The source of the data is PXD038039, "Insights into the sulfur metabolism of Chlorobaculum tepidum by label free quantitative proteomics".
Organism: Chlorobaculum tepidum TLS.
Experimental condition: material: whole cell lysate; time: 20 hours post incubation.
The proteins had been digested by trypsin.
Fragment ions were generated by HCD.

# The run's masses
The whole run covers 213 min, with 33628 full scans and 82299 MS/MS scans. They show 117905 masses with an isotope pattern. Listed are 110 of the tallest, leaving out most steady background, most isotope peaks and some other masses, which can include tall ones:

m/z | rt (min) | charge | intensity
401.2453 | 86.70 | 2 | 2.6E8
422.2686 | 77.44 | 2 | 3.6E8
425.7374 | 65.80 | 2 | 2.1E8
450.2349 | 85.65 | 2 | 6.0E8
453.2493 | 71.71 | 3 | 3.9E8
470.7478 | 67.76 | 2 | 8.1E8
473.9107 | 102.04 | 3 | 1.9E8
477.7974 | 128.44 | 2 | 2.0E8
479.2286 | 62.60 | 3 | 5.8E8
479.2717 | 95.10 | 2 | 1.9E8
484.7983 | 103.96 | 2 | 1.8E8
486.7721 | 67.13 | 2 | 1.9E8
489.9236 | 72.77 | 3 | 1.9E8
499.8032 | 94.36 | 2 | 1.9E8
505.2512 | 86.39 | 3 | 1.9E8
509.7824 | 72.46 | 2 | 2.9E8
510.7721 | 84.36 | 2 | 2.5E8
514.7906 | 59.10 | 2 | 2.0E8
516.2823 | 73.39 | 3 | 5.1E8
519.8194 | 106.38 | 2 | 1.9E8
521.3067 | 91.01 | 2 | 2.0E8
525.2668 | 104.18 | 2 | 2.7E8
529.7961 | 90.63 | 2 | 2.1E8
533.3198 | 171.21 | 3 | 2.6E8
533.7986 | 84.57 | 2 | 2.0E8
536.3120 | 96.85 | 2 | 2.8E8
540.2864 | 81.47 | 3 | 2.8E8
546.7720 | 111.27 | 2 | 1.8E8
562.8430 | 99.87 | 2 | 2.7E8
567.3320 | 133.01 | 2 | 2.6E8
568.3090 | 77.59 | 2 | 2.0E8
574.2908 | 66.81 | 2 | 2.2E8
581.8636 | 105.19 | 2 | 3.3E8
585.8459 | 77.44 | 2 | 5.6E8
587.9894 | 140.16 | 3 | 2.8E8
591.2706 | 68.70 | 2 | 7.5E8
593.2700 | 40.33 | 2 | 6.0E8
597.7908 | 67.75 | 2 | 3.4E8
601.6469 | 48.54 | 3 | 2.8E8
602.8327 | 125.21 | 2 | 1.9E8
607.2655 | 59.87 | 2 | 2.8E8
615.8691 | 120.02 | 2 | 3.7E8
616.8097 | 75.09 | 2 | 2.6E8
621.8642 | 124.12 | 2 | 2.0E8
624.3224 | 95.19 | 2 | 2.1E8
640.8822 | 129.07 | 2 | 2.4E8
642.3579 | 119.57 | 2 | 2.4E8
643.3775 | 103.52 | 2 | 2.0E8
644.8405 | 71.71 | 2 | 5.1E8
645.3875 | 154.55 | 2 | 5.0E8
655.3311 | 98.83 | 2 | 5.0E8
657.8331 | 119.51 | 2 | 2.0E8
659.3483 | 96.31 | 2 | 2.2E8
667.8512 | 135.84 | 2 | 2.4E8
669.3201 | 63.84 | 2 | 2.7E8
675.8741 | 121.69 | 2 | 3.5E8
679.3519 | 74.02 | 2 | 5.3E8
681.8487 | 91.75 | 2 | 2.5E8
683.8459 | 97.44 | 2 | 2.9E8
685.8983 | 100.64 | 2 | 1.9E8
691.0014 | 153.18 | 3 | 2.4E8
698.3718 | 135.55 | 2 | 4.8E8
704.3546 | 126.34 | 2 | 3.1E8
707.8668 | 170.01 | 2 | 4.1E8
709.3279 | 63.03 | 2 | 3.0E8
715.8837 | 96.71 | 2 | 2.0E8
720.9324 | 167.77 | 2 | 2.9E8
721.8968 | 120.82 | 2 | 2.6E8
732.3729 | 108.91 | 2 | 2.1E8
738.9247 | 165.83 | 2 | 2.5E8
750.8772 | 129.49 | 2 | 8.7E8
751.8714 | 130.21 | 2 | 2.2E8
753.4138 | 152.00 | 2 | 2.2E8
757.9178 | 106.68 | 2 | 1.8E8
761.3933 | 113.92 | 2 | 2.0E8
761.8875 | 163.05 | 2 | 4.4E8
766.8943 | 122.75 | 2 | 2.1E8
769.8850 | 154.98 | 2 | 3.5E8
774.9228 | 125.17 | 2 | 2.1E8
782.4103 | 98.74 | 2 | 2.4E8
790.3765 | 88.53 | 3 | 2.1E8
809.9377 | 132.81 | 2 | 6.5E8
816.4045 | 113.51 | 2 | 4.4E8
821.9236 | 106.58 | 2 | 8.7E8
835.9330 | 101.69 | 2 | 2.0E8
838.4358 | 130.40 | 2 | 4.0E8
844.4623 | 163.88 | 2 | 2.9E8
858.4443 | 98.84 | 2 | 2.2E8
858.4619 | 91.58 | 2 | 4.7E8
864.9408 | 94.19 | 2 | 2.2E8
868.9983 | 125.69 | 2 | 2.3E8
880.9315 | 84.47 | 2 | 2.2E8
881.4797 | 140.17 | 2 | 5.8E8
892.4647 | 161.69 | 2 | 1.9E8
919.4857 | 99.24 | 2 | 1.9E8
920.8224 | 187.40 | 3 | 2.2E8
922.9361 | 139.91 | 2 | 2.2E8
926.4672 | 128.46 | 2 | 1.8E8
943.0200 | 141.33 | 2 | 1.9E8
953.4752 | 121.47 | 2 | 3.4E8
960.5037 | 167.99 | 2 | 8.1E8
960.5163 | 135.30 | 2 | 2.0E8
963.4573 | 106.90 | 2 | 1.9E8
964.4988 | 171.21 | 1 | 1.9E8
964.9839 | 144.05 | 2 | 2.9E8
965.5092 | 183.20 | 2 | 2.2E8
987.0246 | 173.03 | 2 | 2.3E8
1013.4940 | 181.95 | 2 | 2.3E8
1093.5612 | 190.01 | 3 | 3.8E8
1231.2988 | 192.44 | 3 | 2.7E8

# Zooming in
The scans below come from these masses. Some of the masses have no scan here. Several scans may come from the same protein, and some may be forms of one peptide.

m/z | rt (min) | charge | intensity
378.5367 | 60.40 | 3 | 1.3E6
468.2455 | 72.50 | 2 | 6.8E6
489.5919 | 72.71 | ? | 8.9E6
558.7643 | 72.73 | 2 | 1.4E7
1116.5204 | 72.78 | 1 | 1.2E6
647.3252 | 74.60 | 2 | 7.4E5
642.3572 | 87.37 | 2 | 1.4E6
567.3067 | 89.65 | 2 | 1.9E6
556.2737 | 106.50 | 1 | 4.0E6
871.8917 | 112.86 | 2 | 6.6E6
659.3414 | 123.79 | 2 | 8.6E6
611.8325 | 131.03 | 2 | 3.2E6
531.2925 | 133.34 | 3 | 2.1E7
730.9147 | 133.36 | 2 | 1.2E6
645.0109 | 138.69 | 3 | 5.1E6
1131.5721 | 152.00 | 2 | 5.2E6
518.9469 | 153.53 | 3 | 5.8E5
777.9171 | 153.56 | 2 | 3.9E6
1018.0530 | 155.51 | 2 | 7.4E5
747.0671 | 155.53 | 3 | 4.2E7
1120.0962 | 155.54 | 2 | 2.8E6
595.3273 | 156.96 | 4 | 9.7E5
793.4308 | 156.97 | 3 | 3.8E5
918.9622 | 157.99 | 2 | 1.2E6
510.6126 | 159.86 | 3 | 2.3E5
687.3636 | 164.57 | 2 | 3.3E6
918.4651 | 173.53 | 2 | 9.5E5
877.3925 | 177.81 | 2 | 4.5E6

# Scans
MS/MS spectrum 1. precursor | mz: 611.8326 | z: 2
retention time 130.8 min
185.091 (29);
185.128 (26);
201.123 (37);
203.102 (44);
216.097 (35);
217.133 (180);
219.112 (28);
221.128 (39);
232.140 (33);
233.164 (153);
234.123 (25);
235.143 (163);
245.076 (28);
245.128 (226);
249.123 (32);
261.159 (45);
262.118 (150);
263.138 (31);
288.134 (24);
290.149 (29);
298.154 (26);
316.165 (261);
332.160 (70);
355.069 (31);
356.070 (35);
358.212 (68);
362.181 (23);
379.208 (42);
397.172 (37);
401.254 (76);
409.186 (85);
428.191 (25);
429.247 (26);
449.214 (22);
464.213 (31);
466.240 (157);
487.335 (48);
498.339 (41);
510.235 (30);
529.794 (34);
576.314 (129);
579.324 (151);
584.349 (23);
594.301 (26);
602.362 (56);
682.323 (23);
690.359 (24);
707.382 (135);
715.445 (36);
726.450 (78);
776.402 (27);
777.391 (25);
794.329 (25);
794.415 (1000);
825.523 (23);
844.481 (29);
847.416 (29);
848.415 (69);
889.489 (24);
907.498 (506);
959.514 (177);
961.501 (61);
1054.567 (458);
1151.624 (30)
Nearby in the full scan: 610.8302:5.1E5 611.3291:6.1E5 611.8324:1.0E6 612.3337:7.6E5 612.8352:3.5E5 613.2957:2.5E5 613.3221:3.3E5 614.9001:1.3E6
Peptide candidates:
1. APFISQISFGR (near certain)
From: Chlorophyllide reductase subunit Z (bchZ, Q8KAN1)
Peak assignments: 794.415: y7, 907.498: y8, 1054.567: y9, 316.165: b3, 245.128: internal PF, 217.133: internal PF-CO, 466.240: y4, 233.164: internal FI-CO, 579.324: y5, 707.382: y6, 576.314: y10++, 401.254: a4, 358.212: internal PFI, 261.159: internal FI, 379.208: y3, 201.123: internal IS, 216.097: internal SQ, 232.140: y2, 1151.624: y10, 776.402: y7-H2O, 298.154: b3-H2O, 429.247: b4, 777.391: y7-NH3, 690.359: y6-NH3, 889.489: y8-H2O, 362.181: y3-NH3, 449.214: y4-NH3

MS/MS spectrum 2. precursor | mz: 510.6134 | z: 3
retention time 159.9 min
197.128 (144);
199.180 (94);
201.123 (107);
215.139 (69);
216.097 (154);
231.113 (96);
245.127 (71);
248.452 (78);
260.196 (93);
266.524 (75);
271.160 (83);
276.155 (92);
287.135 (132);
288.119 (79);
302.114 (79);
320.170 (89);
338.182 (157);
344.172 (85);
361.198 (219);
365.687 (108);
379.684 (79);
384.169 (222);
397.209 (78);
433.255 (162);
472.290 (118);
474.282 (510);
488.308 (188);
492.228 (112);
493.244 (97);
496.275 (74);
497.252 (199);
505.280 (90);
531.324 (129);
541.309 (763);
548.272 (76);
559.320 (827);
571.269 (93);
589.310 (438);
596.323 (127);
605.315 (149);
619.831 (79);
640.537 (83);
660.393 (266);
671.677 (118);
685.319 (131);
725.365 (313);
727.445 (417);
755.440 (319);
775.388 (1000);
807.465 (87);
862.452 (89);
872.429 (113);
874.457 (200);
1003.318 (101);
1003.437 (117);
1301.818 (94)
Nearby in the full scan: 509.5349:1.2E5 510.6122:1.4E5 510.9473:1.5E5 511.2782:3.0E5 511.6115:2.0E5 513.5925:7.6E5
Peptide candidates:
1. RTTLSPVWDLWR (near certain)
From: Chlorophyllide reductase subunit Z (bchZ, Q8KAN1)
Peak assignments: 775.388: y5, 559.320: b5, 541.309: b5-H2O, 474.282: y3, 589.310: y4, 727.445: a7, 755.440: b7, 361.198: y2, 874.457: y6, 197.128: internal PV, 531.324: a5, 472.290: b4, 201.123: internal LS, 344.172: y2-NH3, 271.160: b5-H2O++, 379.684: y5-NH3++, 302.114: internal WD, 215.139: internal TL
Likely co-fragmented peptide: M[Oxidation]VHIVEFTADLIK, 3+, precursor 511.28. Ions: 260.196: y2, 384.169: b3, 488.308: y4, 497.252: b4, 596.323: b5, 660.393: y6, 725.365: b6, 807.465: y7, 872.429: b7

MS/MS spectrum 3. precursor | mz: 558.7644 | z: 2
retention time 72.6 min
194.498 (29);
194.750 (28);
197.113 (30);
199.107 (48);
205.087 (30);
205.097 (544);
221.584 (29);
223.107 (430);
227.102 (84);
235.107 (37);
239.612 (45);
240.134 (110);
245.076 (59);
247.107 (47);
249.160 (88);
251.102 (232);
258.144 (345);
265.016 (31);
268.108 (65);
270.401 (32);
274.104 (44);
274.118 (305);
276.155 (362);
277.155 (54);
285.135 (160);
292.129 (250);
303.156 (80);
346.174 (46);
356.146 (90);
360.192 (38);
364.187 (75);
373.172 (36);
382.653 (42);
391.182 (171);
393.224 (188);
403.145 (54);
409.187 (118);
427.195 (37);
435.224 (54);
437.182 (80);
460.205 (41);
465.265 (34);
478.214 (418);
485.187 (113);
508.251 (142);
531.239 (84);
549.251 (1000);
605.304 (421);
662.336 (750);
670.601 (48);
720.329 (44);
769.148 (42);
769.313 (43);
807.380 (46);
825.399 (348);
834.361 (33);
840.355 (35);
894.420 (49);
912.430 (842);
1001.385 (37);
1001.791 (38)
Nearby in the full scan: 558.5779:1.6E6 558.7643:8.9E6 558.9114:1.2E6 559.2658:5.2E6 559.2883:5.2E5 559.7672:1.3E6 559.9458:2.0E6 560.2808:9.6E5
Peptide candidates:
1. GFSYIASDEK (near certain)
From: NmrA-like domain-containing protein (CT1084, Q8KDG6)
Peak assignments: 549.251: y5, 912.430: y8, 662.336: y6, 205.097: b2, 223.107: internal SY-CO, 478.214: y4, 276.155: y2, 825.399: y7, 258.144: y2-H2O, 274.118: b3-H2O, 292.129: b3, 251.102: internal SY, 391.182: y3, 249.160: internal YI-CO, 531.239: y5-H2O, 437.182: b4-H2O, 364.187: internal SYI, 245.076: internal DE, 277.155: internal YI, 435.224: internal SYIA, 403.145: internal ASDE, 894.420: y8-H2O, 807.380: y7-H2O, 346.174: internal SYI-H2O, 274.104: internal ASD, 460.205: y4-H2O, 235.107: internal FS, 373.172: y3-H2O
Likely co-fragmented peptide: FHPEEEANDPDFAR, 3+, precursor 558.58. Ions: 285.135: b2, 393.224: y3, 508.251: y4, 605.304: y5, 720.329: y6, 769.313: b6, 840.355: b7

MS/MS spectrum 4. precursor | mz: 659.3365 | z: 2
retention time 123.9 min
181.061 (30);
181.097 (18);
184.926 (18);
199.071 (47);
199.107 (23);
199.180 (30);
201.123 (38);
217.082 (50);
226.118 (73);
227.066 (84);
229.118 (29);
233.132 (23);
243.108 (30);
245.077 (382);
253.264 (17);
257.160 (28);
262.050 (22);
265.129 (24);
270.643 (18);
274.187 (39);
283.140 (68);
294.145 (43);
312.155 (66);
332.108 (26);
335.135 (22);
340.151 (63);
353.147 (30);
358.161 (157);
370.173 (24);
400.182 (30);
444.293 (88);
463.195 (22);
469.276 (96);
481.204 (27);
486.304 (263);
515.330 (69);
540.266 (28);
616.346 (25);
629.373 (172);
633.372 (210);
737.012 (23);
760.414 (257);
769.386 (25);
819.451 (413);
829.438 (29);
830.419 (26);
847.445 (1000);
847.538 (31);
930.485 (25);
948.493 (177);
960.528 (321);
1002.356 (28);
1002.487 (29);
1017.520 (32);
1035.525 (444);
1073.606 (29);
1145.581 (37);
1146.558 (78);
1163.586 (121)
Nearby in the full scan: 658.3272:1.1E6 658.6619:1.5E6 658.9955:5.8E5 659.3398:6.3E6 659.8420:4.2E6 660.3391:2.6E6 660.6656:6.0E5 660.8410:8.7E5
Peptide candidates:
1. GPQSEWFPTIR (very likely)
From: Chlorophyllide reductase subunit Z (bchZ, Q8KAN1)
Peak assignments: 1035.525: y8, 819.451: y6, 486.304: y4, 633.372: y5, 948.493: y7, 1163.586: y9, 469.276: y4-NH3, 1146.558: y9-NH3, 283.140: b3, 1145.581: y9-H2O, 1017.520: y8-H2O, 353.147: b4-NH3, 481.204: b5-H2O, 616.346: y5-NH3, 930.485: y7-H2O, 265.129: b3-H2O, 370.173: b4, 463.195: internal EWF
Likely co-fragmented peptide: EDLLSMNAGIVR, 2+, precursor 659.34. Ions: 245.077: b2, 274.187: y2, 358.161: b3, 444.293: y4, 515.330: y5, 629.373: y6, 760.414: y7, 847.445: y8, 960.528: y9, 1073.606: y10

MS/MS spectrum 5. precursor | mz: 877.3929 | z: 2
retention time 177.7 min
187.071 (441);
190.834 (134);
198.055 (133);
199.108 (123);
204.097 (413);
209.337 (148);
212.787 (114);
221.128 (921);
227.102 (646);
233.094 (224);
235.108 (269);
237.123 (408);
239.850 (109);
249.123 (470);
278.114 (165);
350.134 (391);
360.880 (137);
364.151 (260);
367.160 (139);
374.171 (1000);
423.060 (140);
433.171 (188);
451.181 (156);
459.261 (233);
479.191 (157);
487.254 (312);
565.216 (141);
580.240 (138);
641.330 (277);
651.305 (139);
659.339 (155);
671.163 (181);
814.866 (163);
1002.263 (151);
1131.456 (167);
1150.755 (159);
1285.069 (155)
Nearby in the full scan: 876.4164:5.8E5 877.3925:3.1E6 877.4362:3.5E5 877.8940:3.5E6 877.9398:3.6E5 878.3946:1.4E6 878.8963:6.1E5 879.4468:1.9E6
Peptide candidates:
1. TFDSFMPEFIATYNA (very likely)
From: NmrA-like domain-containing protein (CT1084, Q8KDG6)
Peak assignments: 374.171: internal PEF, 221.128: a2, 249.123: b2, 187.071: y2-NH3, 204.097: y2, 350.134: y3-NH3, 487.254: internal PEFI, 364.151: b3, 433.171: b4-H2O, 451.181: b4, 659.339: internal PEFIAT, 367.160: y3, 580.240: b5-H2O

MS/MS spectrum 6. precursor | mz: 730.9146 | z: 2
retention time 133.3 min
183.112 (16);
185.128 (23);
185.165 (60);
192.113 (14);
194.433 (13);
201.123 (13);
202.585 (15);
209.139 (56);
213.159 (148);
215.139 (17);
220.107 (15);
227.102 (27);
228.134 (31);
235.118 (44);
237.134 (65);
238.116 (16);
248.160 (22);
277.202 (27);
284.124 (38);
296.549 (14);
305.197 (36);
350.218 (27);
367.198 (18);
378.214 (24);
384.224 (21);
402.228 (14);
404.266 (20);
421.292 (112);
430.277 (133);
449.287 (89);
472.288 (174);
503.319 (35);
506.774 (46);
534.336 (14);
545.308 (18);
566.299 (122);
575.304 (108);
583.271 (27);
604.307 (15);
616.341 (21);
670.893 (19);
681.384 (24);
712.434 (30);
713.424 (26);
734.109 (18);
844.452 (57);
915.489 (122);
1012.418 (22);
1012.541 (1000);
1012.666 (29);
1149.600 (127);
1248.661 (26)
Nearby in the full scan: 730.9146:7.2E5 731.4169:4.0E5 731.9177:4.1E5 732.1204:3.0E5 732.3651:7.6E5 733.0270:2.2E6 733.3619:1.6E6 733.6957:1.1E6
Peptide candidates:
1. VLVHPADIADIAAR (near certain)
From: NmrA-like domain-containing protein (CT1084, Q8KDG6)
Peak assignments: 1012.541: y10, 213.159: b2, 430.277: y4, 1149.600: y11, 566.299: y11-H2O++, 915.489: y9, 421.292: a4, 575.304: y11++, 449.287: b4, 237.134: internal VH, 185.165: a2, 844.452: y8, 209.139: internal VH-CO, 506.774: y10++, 235.118: internal HP, 284.124: internal PAD, 350.218: internal LVH, 583.271: internal PADIAD, 1248.661: y12, 681.384: y13++, 185.128: internal IA, 616.341: y6, 545.308: y5

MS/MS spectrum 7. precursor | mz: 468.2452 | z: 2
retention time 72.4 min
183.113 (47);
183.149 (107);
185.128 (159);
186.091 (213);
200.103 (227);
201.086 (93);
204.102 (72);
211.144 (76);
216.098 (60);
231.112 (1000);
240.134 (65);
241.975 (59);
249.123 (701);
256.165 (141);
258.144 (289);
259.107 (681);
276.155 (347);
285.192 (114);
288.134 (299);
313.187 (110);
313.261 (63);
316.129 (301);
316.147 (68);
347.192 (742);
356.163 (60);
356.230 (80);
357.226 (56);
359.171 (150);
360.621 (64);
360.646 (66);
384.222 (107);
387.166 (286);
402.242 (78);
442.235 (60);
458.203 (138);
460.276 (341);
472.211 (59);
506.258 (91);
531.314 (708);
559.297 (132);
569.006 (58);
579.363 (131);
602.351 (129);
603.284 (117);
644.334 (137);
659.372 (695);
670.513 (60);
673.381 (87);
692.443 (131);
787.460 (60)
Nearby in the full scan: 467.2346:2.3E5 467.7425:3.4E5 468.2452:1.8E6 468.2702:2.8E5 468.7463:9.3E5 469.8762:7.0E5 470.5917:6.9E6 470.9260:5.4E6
Peptide candidates:
1. EFGAALAEK (near certain)
From: Chlorophyllide reductase subunit Z (bchZ, Q8KAN1)
Peak assignments: 347.192: y3, 531.314: y5, 249.123: a2, 659.372: y7, 259.107: b2-H2O, 276.155: y2, 460.276: y4, 316.129: b3-H2O, 258.144: y2-H2O, 387.166: b4-H2O, 200.103: internal GAA, 185.128: internal AL, 256.165: internal AAL, 458.203: b5-H2O, 602.351: y6, 313.187: internal GAAL, 201.086: internal AE

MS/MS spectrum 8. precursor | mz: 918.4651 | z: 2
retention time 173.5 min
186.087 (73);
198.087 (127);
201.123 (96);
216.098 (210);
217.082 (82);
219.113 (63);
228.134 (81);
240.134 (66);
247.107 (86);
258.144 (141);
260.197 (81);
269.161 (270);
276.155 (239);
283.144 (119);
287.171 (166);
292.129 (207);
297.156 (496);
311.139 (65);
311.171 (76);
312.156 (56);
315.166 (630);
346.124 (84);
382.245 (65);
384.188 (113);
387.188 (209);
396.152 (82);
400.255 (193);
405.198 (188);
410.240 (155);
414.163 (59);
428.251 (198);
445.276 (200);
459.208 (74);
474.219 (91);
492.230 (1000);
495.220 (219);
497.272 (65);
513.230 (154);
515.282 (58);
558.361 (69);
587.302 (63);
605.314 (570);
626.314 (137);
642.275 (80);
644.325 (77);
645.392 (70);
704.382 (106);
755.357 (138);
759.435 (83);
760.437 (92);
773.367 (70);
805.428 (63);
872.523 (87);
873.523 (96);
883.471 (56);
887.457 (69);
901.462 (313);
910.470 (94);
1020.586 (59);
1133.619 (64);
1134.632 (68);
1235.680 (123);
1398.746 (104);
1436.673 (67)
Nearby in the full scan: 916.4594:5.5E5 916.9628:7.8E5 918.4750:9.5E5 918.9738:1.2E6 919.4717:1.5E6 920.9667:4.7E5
Peptide candidates:
1. AGYFYTNFLNSIGQIK (very likely)
From: NmrA-like domain-containing protein (CT1084, Q8KDG6)
Peak assignments: 292.129: b3, 445.276: y4, 428.251: y4-NH3, 873.523: y8 isotope, 872.523: y8, 759.435: y7, 260.197: y2, 645.392: y6, 558.361: y5

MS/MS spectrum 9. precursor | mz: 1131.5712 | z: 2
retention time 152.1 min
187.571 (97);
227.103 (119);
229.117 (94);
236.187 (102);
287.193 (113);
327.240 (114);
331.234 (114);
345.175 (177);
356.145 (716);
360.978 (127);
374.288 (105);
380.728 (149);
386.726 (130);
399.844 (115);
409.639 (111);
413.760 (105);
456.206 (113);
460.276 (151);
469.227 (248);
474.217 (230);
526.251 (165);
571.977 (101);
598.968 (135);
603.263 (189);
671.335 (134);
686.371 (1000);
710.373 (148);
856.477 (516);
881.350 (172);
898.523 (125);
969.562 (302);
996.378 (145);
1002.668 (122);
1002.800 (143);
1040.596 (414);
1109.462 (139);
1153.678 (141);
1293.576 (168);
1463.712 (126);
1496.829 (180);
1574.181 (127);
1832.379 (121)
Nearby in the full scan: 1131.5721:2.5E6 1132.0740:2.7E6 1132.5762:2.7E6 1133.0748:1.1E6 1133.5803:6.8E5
Peptide candidates:
1. TDKEEYDDLIAIGLPEEIAK (near certain)
From: NmrA-like domain-containing protein (CT1084, Q8KDG6)
Peak assignments: 686.371: y6, 356.145: internal PEE, 856.477: y8, 1040.596: y10, 969.562: y9, 469.227: internal LPEE, 474.217: b4, 603.263: b5, 1496.829: y14, 345.175: b3, 881.350: b7, 1293.576: b11, 460.276: y4, 996.378: b8, 1153.678: y11, 1109.462: b9, 227.103: internal PE, 331.234: y3, 456.206: b4-H2O, 229.117: internal DL

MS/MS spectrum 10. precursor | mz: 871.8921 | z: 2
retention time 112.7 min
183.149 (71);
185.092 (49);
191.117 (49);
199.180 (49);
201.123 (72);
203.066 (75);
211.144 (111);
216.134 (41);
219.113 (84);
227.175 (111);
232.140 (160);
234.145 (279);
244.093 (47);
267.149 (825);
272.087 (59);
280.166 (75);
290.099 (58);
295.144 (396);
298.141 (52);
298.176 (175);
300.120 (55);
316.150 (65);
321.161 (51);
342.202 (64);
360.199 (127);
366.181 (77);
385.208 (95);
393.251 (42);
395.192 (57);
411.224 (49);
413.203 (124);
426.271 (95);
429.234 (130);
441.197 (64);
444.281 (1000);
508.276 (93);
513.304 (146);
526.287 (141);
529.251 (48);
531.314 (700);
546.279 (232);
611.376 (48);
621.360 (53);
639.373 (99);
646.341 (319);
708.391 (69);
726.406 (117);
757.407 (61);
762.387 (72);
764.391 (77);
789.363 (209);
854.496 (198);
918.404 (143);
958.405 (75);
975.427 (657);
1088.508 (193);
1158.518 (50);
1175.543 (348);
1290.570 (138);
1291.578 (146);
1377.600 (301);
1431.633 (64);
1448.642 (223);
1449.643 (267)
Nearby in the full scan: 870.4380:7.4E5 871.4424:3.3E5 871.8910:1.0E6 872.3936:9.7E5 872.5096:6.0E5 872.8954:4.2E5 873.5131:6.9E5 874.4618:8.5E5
Peptide candidates:
1. FFASDSLGENEWQGR (near certain)
From: Chlorophyllide reductase subunit Z (bchZ, Q8KAN1)
Peak assignments: 267.149: a2, 975.427: y8, 295.144: b2, 1175.543: y10, 1377.600: y12, 1449.643: y13 isotope, 546.279: y4, 1448.642: y13, 789.363: y6, 1088.508: y9, 232.140: y2, 1291.578: y11 isotope, 918.404: y7, 1290.570: y11, 360.199: y3, 219.113: internal FA, 366.181: b3, 958.405: y8-NH3, 203.066: internal SD, 201.123: internal SL, 316.150: internal DSL, 272.087: internal SDS-H2O, 290.099: internal SDS, 298.141: internal DSL-H2O, 1158.518: y10-NH3, 191.117: internal FA-CO, 529.251: y4-NH3, 244.093: internal EN

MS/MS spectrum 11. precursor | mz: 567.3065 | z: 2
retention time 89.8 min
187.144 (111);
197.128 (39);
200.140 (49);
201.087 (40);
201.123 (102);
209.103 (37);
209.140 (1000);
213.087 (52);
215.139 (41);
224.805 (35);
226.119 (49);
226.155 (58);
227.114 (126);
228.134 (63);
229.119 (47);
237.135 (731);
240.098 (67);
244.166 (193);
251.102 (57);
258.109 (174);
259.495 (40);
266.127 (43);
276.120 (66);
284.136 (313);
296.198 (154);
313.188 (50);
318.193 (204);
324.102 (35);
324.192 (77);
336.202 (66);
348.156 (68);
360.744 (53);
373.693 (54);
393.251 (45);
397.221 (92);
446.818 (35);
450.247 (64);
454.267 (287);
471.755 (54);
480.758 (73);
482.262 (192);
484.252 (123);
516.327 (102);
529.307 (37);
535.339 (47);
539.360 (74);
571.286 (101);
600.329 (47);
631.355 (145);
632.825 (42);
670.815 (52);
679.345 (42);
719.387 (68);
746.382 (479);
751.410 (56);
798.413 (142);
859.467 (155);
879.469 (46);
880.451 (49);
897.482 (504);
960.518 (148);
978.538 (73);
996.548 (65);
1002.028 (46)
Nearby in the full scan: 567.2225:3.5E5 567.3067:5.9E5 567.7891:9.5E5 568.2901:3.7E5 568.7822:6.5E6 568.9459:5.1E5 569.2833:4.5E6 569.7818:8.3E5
Peptide candidates:
1. HVVNLSSIGAH (near certain)
From: NmrA-like domain-containing protein (CT1084, Q8KDG6)
Peak assignments: 209.140: a2, 237.135: b2, 897.482: y9, 284.136: y3, 318.193: b3-H2O, 798.413: y8, 227.114: y2, 484.252: y5, 201.123: internal LS, 571.286: y6, 397.221: y4, 978.538: b10, 719.387: b7-H2O, 336.202: b3, 996.548: y10, 450.247: b4, 228.134: internal NL, 313.188: internal VVN, 880.451: y9-NH3, 200.140: internal NL-CO, 879.469: y9-H2O, 266.127: y3-H2O, 209.103: y2-H2O

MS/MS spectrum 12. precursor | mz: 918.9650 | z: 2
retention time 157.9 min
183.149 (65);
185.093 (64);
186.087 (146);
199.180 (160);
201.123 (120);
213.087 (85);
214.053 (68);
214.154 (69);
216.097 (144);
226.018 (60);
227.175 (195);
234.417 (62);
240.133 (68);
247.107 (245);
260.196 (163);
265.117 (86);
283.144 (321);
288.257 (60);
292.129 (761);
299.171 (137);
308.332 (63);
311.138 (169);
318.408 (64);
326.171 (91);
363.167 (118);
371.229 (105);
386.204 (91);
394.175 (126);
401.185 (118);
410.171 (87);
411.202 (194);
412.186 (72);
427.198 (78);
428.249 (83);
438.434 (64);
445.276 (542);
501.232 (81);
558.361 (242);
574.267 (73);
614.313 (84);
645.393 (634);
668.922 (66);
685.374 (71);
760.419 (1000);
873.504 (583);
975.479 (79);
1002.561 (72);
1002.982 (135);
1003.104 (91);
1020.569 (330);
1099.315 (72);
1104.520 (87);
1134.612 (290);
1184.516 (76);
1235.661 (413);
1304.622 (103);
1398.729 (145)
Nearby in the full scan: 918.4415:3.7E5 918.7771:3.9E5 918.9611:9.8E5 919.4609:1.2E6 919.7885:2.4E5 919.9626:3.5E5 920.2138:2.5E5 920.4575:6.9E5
Compared with scan 8, the neutral mass is about 1.00 Da heavier. The peaks in common include scan 8's b3, y2, y4, y5 and y6. Moved by the same mass: scan 8's y7 to 760.419, y8 to 873.504.
Peptide candidates:
1. AGYFYTNFLN[Deamidated]SIGQIK (near certain)
From: NmrA-like domain-containing protein (CT1084, Q8KDG6)
Peak assignments: 760.419: y7, 292.129: b3, 645.393: y6, 873.504: y8, 445.276: y4, 1235.661: y11, 1020.569: y9, 283.144: internal YF-CO, 1134.612: y10, 247.107: internal YT-H2O, 558.361: y5, 311.138: internal YF, 260.196: y2, 186.087: internal GQ, 1398.729: y12, 216.097: internal TN, 299.171: internal IGQ, 394.175: internal FYT-H2O, 201.123: internal SI, 363.167: internal TNF, 371.229: y3-NH3, 386.204: internal SIGQ, 265.117: internal YT, 428.249: y4-NH3, 1002.561: y9-H2O, 412.186: internal FYT

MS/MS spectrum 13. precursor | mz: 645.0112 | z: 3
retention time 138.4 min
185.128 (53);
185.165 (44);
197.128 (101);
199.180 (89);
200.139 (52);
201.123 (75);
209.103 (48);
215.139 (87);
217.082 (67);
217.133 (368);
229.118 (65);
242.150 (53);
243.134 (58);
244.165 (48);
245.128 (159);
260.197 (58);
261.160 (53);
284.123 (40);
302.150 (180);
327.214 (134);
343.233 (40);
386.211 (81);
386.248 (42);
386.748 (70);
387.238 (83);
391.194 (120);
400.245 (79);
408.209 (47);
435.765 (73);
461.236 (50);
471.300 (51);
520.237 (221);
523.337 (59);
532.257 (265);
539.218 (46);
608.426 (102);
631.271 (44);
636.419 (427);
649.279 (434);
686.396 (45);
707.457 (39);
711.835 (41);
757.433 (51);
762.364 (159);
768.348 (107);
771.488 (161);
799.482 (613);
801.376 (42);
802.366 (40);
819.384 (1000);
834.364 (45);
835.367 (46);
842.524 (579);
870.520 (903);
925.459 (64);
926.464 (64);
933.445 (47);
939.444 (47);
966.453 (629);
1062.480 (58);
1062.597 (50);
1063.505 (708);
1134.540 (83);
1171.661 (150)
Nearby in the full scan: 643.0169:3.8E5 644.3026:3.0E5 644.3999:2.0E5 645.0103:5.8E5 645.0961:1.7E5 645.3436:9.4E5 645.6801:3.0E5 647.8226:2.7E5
Peptide candidates:
1. LGRPVLYAPFGIEETDR (near certain)
From: Chlorophyllide reductase subunit Z (bchZ, Q8KAN1)
Peak assignments: 819.384: y7, 870.520: b8, 1063.505: y9, 966.453: y8, 799.482: b7, 842.524: a8, 649.279: y5, 636.419: b6, 217.133: internal PF-CO, 532.257: y9++, 520.237: y4, 302.150: internal PFG, 771.488: a7, 245.128: internal PF, 762.364: y6, 1171.661: b11, 327.214: b3, 391.194: y3, 608.426: a6, 197.128: internal PV, 215.139: internal IE-CO, 1134.540: y10, 400.245: b7++, 435.765: b8++, 217.082: internal TD, 523.337: b5, 243.134: internal IE, 631.271: y5-H2O, 801.376: y7-H2O

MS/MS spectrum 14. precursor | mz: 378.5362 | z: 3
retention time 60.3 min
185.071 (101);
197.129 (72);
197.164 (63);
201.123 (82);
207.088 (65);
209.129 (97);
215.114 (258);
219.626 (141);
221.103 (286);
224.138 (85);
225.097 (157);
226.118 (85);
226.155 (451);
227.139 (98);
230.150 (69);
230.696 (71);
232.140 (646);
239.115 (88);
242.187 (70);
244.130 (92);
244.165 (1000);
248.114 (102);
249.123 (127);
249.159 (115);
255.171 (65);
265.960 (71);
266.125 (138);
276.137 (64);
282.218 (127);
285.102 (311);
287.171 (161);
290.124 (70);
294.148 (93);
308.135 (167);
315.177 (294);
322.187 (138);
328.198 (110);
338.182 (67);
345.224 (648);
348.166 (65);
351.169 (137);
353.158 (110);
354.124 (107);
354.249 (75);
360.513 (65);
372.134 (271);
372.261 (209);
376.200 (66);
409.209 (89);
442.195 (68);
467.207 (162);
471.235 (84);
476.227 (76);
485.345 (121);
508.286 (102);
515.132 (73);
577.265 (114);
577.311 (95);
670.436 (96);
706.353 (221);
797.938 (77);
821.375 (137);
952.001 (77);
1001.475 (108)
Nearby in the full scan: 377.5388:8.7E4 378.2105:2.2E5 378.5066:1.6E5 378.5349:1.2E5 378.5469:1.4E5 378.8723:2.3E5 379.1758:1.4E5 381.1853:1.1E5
Peptide candidates:
1. ALKDES[Dehydrated]YLGR (likely)
2. ALKDE[Dehydrated]SYLGR (long shot)
3. ALKD[Dehydrated]ESYLGR (long shot)
The site of the modification is ambiguous.
From: NmrA-like domain-containing protein (CT1084, Q8KDG6)
Peak assignments (first sequence): 345.224: y3, 232.140: y2, 215.114: y2-NH3, 706.353: y6, 821.375: y7, 328.198: y3-NH3, 508.286: y4, 577.311: y5, 471.235: b9-H2O++, 442.195: internal KDES[Dehydrated]

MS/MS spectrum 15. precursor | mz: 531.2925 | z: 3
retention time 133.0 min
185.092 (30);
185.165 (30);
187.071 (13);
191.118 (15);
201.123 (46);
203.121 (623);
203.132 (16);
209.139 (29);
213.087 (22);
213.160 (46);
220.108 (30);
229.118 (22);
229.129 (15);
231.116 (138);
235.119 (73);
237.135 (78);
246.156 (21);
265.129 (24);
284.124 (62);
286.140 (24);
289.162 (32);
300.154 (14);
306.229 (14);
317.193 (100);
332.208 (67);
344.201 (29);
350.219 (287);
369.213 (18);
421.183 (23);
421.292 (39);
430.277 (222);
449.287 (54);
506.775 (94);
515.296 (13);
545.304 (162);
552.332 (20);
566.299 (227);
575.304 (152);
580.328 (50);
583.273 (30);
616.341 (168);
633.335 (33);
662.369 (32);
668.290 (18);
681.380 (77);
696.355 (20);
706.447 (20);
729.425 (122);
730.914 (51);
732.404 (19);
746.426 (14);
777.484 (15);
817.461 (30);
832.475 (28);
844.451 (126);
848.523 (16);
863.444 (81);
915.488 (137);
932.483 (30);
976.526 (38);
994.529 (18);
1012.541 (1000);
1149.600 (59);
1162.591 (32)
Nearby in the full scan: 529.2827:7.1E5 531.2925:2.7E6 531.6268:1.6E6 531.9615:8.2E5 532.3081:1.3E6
Against scan 6, the neutral mass is about 131.04 Da heavier. The two peak together, so the shorter may have broken off the longer in the ion source. The peaks in common include scan 6's y6, y8, y9, y10, y10++, y11, y11++ and y13++. Moved by the same mass: scan 6's b2 to 344.201 (b3 here), b4 to 580.328 (b5 here).
Peptide candidates:
1. MVLVHPADIADIAAR (near certain)
From: NmrA-like domain-containing protein (CT1084, Q8KDG6)
Peak assignments: 1012.541: y10, 203.121: a2, 350.219: internal LVH, 566.299: y11-H2O++, 430.277: y4, 616.341: y6, 545.304: y5, 575.304: y11++, 231.116: b2, 915.488: y9, 844.451: y8, 729.425: y7, 317.193: y3, 506.775: y10++, 863.444: b8, 237.135: internal VH, 681.380: y13++, 235.119: internal HP, 284.124: internal PAD, 1149.600: y11, 449.287: internal VLVH, 730.914: y14++, 580.328: b5, 213.160: internal VL, 201.123: internal DI-CO, 976.526: b9, 1162.591: b11, 583.273: internal PADIAD, 185.165: internal VL-CO, 344.201: b3, 209.139: internal VH-CO, 421.183: internal HPAD, 229.118: internal DI, 246.156: y2, 552.332: a5, 994.529: y10-H2O, 229.129: y2-NH3, 300.154: internal ADI, 187.071: internal AD

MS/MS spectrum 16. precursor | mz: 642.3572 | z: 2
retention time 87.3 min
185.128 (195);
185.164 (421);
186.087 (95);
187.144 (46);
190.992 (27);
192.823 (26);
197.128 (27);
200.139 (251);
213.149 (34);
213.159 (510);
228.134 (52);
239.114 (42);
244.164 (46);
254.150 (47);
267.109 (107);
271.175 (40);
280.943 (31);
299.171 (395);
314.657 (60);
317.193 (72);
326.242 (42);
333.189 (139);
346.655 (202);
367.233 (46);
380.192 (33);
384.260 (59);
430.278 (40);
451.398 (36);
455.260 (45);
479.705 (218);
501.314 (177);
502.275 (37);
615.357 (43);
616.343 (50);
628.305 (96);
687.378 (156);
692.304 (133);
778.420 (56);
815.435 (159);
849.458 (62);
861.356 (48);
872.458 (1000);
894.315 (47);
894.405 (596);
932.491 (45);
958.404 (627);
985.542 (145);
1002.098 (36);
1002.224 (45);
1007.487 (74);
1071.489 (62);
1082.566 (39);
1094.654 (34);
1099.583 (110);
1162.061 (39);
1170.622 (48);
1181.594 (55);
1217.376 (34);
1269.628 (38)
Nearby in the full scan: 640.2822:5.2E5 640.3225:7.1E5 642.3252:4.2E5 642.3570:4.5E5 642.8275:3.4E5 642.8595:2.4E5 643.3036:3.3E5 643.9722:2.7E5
Peptide candidates:
1. IANIGQADALAAR (near certain)
From: Lipoprotein releasing system (lolC, Q8KC24)
Peak assignments: 872.458: y9, 299.171: b3, 185.128: b2, 501.314: y5, 815.435: y8, 687.378: y7, 985.542: y10, 1099.583: y11, 317.193: y3, 616.343: y6, 1170.622: y12, 271.175: a3, 430.278: y4, 1082.566: y11-NH3

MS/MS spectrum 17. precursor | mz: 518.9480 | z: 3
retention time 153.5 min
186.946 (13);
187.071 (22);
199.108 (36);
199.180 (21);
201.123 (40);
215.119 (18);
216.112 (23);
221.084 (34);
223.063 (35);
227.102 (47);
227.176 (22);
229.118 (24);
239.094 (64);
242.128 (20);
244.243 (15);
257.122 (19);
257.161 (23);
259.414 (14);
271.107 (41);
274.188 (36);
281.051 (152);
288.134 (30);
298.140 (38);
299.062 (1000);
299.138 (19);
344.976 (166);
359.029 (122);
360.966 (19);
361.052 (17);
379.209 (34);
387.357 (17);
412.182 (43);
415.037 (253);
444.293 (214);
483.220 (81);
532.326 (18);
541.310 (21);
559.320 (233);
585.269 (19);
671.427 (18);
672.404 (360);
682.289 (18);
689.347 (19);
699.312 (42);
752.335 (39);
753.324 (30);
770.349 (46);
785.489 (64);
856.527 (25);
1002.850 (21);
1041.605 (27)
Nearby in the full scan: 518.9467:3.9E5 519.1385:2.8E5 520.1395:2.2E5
Peptide candidates:
1. WTPEANAILDGIVR (near certain)
From: Chlorophyllide reductase subunit Z (bchZ, Q8KAN1)
Peak assignments: 672.404: y6, 559.320: y5, 444.293: y4, 483.220: internal PEANA, 785.489: y7, 770.349: b7, 412.182: internal PEAN, 699.312: b6, 752.335: b7-H2O, 298.140: internal PEA, 274.188: y2, 753.324: b7-NH3, 288.134: b2, 1041.605: y10, 856.527: y8, 257.161: y2-NH3, 541.310: y5-H2O, 585.269: b5, 257.122: internal ANA, 682.289: b6-NH3

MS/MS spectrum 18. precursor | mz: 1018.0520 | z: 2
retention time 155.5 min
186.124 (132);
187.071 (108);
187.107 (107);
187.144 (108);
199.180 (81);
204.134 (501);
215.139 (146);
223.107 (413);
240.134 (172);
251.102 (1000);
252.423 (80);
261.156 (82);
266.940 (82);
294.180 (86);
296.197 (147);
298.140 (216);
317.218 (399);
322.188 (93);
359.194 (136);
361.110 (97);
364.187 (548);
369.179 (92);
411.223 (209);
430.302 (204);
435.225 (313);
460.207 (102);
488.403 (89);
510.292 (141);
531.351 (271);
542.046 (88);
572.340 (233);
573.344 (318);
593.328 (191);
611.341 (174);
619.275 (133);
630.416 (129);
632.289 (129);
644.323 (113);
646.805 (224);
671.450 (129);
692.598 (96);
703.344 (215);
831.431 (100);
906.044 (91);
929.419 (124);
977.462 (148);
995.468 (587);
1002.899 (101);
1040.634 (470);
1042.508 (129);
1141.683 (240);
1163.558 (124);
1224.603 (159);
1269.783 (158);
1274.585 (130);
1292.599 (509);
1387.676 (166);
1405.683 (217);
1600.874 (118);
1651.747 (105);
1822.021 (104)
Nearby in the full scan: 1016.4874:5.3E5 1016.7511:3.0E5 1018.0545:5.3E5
Peptide candidates:
1. SYIASDEKTPAEIVTILGK (near certain)
From: NmrA-like domain-containing protein (CT1084, Q8KDG6)
Peak assignments: 251.102: b2, 995.468: b9, 364.187: b3, 1292.599: b12, 204.134: y2, 1040.634: y10, 223.107: a2, 317.218: y3, 435.225: b4, 531.351: y5, 1141.683: y11, 646.805: b12++, 1405.683: b13, 298.140: internal PAE, 703.344: b13++, 411.223: internal PAEI, 430.302: y4, 611.341: internal PAEIVT, 1387.676: b13-H2O, 1269.783: y12, 977.462: b9-H2O, 215.139: internal TI, 510.292: internal PAEIV, 359.194: internal EKT, 619.275: b6-H2O, 186.124: y2-H2O, 1274.585: b12-H2O, 630.416: y6, 1163.558: b11, 1600.874: y15, 187.144: internal TI-CO, 187.107: y2-NH3, 460.207: internal SDEK

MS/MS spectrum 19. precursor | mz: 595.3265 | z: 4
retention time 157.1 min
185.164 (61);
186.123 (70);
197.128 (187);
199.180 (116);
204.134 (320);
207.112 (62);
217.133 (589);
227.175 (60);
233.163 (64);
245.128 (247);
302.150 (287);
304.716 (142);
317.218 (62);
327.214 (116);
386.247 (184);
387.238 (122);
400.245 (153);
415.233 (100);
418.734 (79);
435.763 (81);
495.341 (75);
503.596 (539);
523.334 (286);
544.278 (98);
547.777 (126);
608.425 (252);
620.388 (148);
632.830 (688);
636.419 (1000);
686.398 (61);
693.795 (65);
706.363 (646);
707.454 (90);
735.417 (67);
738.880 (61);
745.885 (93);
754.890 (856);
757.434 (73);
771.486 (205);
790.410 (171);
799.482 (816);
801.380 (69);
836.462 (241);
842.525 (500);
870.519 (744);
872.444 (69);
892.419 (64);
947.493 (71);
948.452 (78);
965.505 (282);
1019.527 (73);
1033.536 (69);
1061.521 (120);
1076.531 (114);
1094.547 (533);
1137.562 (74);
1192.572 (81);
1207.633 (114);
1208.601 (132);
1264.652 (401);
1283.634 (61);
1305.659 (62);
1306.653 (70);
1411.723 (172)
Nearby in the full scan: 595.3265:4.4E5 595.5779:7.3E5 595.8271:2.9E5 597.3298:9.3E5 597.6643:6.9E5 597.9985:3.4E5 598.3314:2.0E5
Against scan 13, the neutral mass is about 445.27 Da heavier. Recurring here: that scan's b3, b5, b6, b7, b7++, b8 and b8++. Shifted by that mass: that scan's y3 to 836.462 (y7 here), y4 to 965.505 (y8 here), y5 to 1094.547 (y9 here), y6 to 1207.633 (y10 here), y7 to 1264.652 (y11 here).
Peptide candidates:
1. LGRPVLYAPFGIEETDRFIGK (near certain)
From: Chlorophyllide reductase subunit Z (bchZ, Q8KAN1)
Peak assignments: 636.419: b6, 754.890: y13++, 799.482: b7, 870.519: b8, 632.830: y11++, 706.363: y12++, 217.133: internal PF-CO, 503.596: y13+++, 1094.547: y9, 842.525: a8, 1264.652: y11, 204.134: y2, 302.150: internal PFG, 523.334: b5, 965.505: y8, 608.425: a6, 245.128: internal PF, 836.462: y7, 771.486: a7, 197.128: internal PV, 1411.723: y12, 790.410: y14++, 400.245: b7++, 620.388: y5, 547.777: y9++, 327.214: b3, 1207.633: y10, 1076.531: y9-H2O, 415.233: internal PFGI, 544.278: internal PFGIE, 745.885: y13-H2O++, 435.763: b8++, 418.734: y7++, 495.341: a5, 947.493: y8-H2O, 186.123: y2-H2O, 735.417: y6, 317.218: y3

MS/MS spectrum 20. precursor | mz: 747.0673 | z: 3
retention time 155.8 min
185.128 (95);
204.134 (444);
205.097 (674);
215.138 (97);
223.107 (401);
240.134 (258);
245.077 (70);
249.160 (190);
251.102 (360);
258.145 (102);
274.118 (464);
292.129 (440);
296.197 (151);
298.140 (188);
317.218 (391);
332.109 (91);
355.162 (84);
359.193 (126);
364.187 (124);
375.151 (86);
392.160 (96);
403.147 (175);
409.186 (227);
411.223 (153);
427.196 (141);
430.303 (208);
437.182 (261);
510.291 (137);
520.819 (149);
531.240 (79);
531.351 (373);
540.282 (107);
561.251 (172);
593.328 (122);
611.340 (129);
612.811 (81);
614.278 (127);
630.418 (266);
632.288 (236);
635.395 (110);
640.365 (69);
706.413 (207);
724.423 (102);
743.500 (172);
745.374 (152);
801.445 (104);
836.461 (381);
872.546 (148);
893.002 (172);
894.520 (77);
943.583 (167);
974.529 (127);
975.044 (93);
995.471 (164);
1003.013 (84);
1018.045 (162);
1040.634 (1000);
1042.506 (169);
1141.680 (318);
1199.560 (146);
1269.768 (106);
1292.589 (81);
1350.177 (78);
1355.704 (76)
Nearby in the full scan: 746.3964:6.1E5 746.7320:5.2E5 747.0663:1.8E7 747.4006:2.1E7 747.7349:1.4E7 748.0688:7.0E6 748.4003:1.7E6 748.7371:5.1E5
Relative to scan 18, this peptide measures about 204.09 Da heavier. The two peak together, so the shorter may have broken off the longer in the ion source. Recurring here: that scan's y2, y3, y4, y5, y6, y10, y11 and y12. Shifted by that mass: scan 18's b9 to 1199.560 (b11 here).
Peptide candidates:
1. GFSYIASDEKTPAEIVTILGK (near certain)
From: NmrA-like domain-containing protein (CT1084, Q8KDG6)
Peak assignments: 1040.634: y10, 205.097: b2, 274.118: b3-H2O, 204.134: y2, 292.129: b3, 223.107: internal SY-CO, 317.218: y3, 836.461: y16++, 531.351: y5, 251.102: internal SY, 1141.680: y11, 630.418: y6, 437.182: b4-H2O, 240.134: internal EK-H2O, 430.303: y4, 298.140: internal PAE, 403.147: internal ASDE, 893.002: y17++, 743.500: y7, 943.583: y9, 1018.045: y19++, 411.223: internal PAEI, 520.819: y10++, 872.546: y8, 1199.560: b11, 510.291: internal PAEIV, 611.340: internal PAEIVT, 974.529: y18++, 359.193: internal EKT, 364.187: internal SYI, 635.395: y12++, 1269.768: y12, 258.145: internal EK, 215.138: internal TI, 185.128: internal IA, 332.109: internal SDE, 245.077: internal DE

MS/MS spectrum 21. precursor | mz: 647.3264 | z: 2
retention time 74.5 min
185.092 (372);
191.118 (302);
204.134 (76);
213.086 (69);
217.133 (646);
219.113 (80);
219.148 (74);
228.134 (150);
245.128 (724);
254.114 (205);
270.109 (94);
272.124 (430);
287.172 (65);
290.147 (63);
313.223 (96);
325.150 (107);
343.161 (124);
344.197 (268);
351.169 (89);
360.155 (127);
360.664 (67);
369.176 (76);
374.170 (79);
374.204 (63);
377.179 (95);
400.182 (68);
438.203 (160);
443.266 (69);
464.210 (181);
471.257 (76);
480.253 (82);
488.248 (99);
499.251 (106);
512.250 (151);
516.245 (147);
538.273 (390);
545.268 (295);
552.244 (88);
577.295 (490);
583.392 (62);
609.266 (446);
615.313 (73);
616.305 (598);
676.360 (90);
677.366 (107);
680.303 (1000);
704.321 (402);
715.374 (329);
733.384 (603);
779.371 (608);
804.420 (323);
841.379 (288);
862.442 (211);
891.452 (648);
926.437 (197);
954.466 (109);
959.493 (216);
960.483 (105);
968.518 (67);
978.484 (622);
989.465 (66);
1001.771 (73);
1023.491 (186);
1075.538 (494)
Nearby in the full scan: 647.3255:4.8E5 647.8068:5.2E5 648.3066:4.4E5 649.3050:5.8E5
Peptide candidates:
1. FAPSSAGVISSDR (near certain)
From: Lipoprotein releasing system (lolC, Q8KC24)
Peak assignments: 891.452: y9, 978.484: y10, 733.384: y7, 1075.538: y11, 577.295: y5, 538.273: y11++, 715.374: y7-H2O, 804.420: y8, 191.118: a2, 464.210: y4, 228.134: internal AGV, 360.155: y3-NH3, 343.161: internal APSS, 499.251: internal PSSAGV, 960.483: y10-H2O, 377.179: y3, 676.360: y6, 219.113: b2, 400.182: internal PSSAG, 290.147: y2
Likely co-fragmented peptide: VGDPFVAGNSM[Oxidation]GK, 2+, precursor 647.81. Ions: 204.134: y2, 272.124: b3, 351.169: y3, 369.176: b4, 438.203: y4, 516.245: b5, 552.244: y5, 609.266: y6, 615.313: b6, 680.303: y7, 779.371: y8, 926.437: y9, 1023.491: y10

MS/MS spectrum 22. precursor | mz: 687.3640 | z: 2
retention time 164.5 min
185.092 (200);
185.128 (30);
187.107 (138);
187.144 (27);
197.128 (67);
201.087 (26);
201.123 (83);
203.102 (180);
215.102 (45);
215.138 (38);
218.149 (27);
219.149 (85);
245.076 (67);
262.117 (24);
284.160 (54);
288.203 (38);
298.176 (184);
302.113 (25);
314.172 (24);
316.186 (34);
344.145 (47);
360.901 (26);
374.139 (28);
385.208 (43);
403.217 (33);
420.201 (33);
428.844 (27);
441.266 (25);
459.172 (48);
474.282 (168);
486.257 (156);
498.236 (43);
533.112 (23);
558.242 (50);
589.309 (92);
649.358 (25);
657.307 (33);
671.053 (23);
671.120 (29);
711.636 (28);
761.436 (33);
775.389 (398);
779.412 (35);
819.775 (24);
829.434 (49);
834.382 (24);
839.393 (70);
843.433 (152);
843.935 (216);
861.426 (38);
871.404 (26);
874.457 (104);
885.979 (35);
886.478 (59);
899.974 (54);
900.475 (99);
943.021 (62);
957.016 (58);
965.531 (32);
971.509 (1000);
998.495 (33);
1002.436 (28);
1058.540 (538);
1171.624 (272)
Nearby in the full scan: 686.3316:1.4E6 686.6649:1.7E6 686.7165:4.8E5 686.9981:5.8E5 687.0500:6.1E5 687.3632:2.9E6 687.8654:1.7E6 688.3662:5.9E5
Relative to scan 2, the neutral mass is about 156.10 Da lighter. The peaks in common include scan 2's y3, y4, y5 and y6. Shifted by that mass: that scan's b4 to 316.186 (b3 here), b5 to 403.217 (b4 here).
Peptide candidates:
1. TTLSPVWDLWR (near certain)
From: Chlorophyllide reductase subunit Z (bchZ, Q8KAN1)
Peak assignments: 971.509: y7, 1058.540: y8, 775.389: y5, 1171.624: y9, 185.092: b2-H2O, 298.176: b3-H2O, 203.102: b2, 474.282: y3, 486.257: y7++, 874.457: y6, 589.309: y4, 201.123: internal LS, 197.128: internal PV, 284.160: internal SPV, 385.208: b4-H2O, 498.236: internal PVWD, 215.138: internal TL, 316.186: b3, 403.217: b4, 187.144: internal TL-CO, 302.113: internal WD

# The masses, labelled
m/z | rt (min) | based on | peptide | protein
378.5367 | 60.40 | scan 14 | ALKDES[Dehydrated]YLGR (site uncertain) | NmrA-like domain-containing protein (Q8KDG6)
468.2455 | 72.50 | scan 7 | EFGAALAEK | bchZ
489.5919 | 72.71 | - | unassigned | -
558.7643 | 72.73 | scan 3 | GFSYIASDEK | NmrA-like domain-containing protein (Q8KDG6)
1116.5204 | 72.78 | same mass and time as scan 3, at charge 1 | GFSYIASDEK | NmrA-like domain-containing protein (Q8KDG6)
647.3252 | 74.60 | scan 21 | FAPSSAGVISSDR | lolC
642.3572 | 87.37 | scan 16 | IANIGQADALAAR | lolC
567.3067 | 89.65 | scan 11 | HVVNLSSIGAH | NmrA-like domain-containing protein (Q8KDG6)
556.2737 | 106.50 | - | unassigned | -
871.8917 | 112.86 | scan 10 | FFASDSLGENEWQGR | bchZ
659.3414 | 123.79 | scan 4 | GPQSEWFPTIR | bchZ
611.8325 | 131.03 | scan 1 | APFISQISFGR | bchZ
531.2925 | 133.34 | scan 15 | MVLVHPADIADIAAR | NmrA-like domain-containing protein (Q8KDG6)
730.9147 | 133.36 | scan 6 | VLVHPADIADIAAR | NmrA-like domain-containing protein (Q8KDG6)
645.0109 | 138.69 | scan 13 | LGRPVLYAPFGIEETDR | bchZ
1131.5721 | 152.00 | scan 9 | TDKEEYDDLIAIGLPEEIAK | NmrA-like domain-containing protein (Q8KDG6)
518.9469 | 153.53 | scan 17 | WTPEANAILDGIVR | bchZ
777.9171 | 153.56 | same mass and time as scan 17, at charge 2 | WTPEANAILDGIVR | bchZ
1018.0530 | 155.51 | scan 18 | SYIASDEKTPAEIVTILGK | NmrA-like domain-containing protein (Q8KDG6)
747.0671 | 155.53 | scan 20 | GFSYIASDEKTPAEIVTILGK | NmrA-like domain-containing protein (Q8KDG6)
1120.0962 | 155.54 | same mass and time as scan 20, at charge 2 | GFSYIASDEKTPAEIVTILGK | NmrA-like domain-containing protein (Q8KDG6)
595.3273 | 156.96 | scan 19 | LGRPVLYAPFGIEETDRFIGK | bchZ
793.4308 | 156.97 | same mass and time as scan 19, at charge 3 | LGRPVLYAPFGIEETDRFIGK | bchZ
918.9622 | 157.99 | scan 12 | AGYFYTNFLN[Deamidated]SIGQIK | NmrA-like domain-containing protein (Q8KDG6)
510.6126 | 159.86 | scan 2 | RTTLSPVWDLWR | bchZ
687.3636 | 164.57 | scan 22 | TTLSPVWDLWR | bchZ
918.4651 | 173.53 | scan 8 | AGYFYTNFLNSIGQIK | NmrA-like domain-containing protein (Q8KDG6)
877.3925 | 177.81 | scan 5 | TFDSFMPEFIATYNA | NmrA-like domain-containing protein (Q8KDG6)

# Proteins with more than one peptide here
- Scans 1, 2, 4, 7, 10, 13, 17, 19 and 22: 9 peptides of Chlorophyllide reductase subunit Z (bchZ, Q8KAN1). These scans cover residues 119-133, 215-244, 264-286, 416-429 and 431-441 of its 468 residues.
- Scans 3, 5, 6, 8, 9, 11, 12, 14, 15, 18 and 20: 10 peptides of NmrA-like domain-containing protein (CT1084, Q8KDG6). These scans cover residues 103-113, 144-159, 174-219, 232-251 and 281-295 of its 295 residues.
- Scans 16 and 21: 2 peptides of Lipoprotein releasing system (lolC, Q8KC24). These scans cover residues 245-257 and 365-377 of its 423 residues.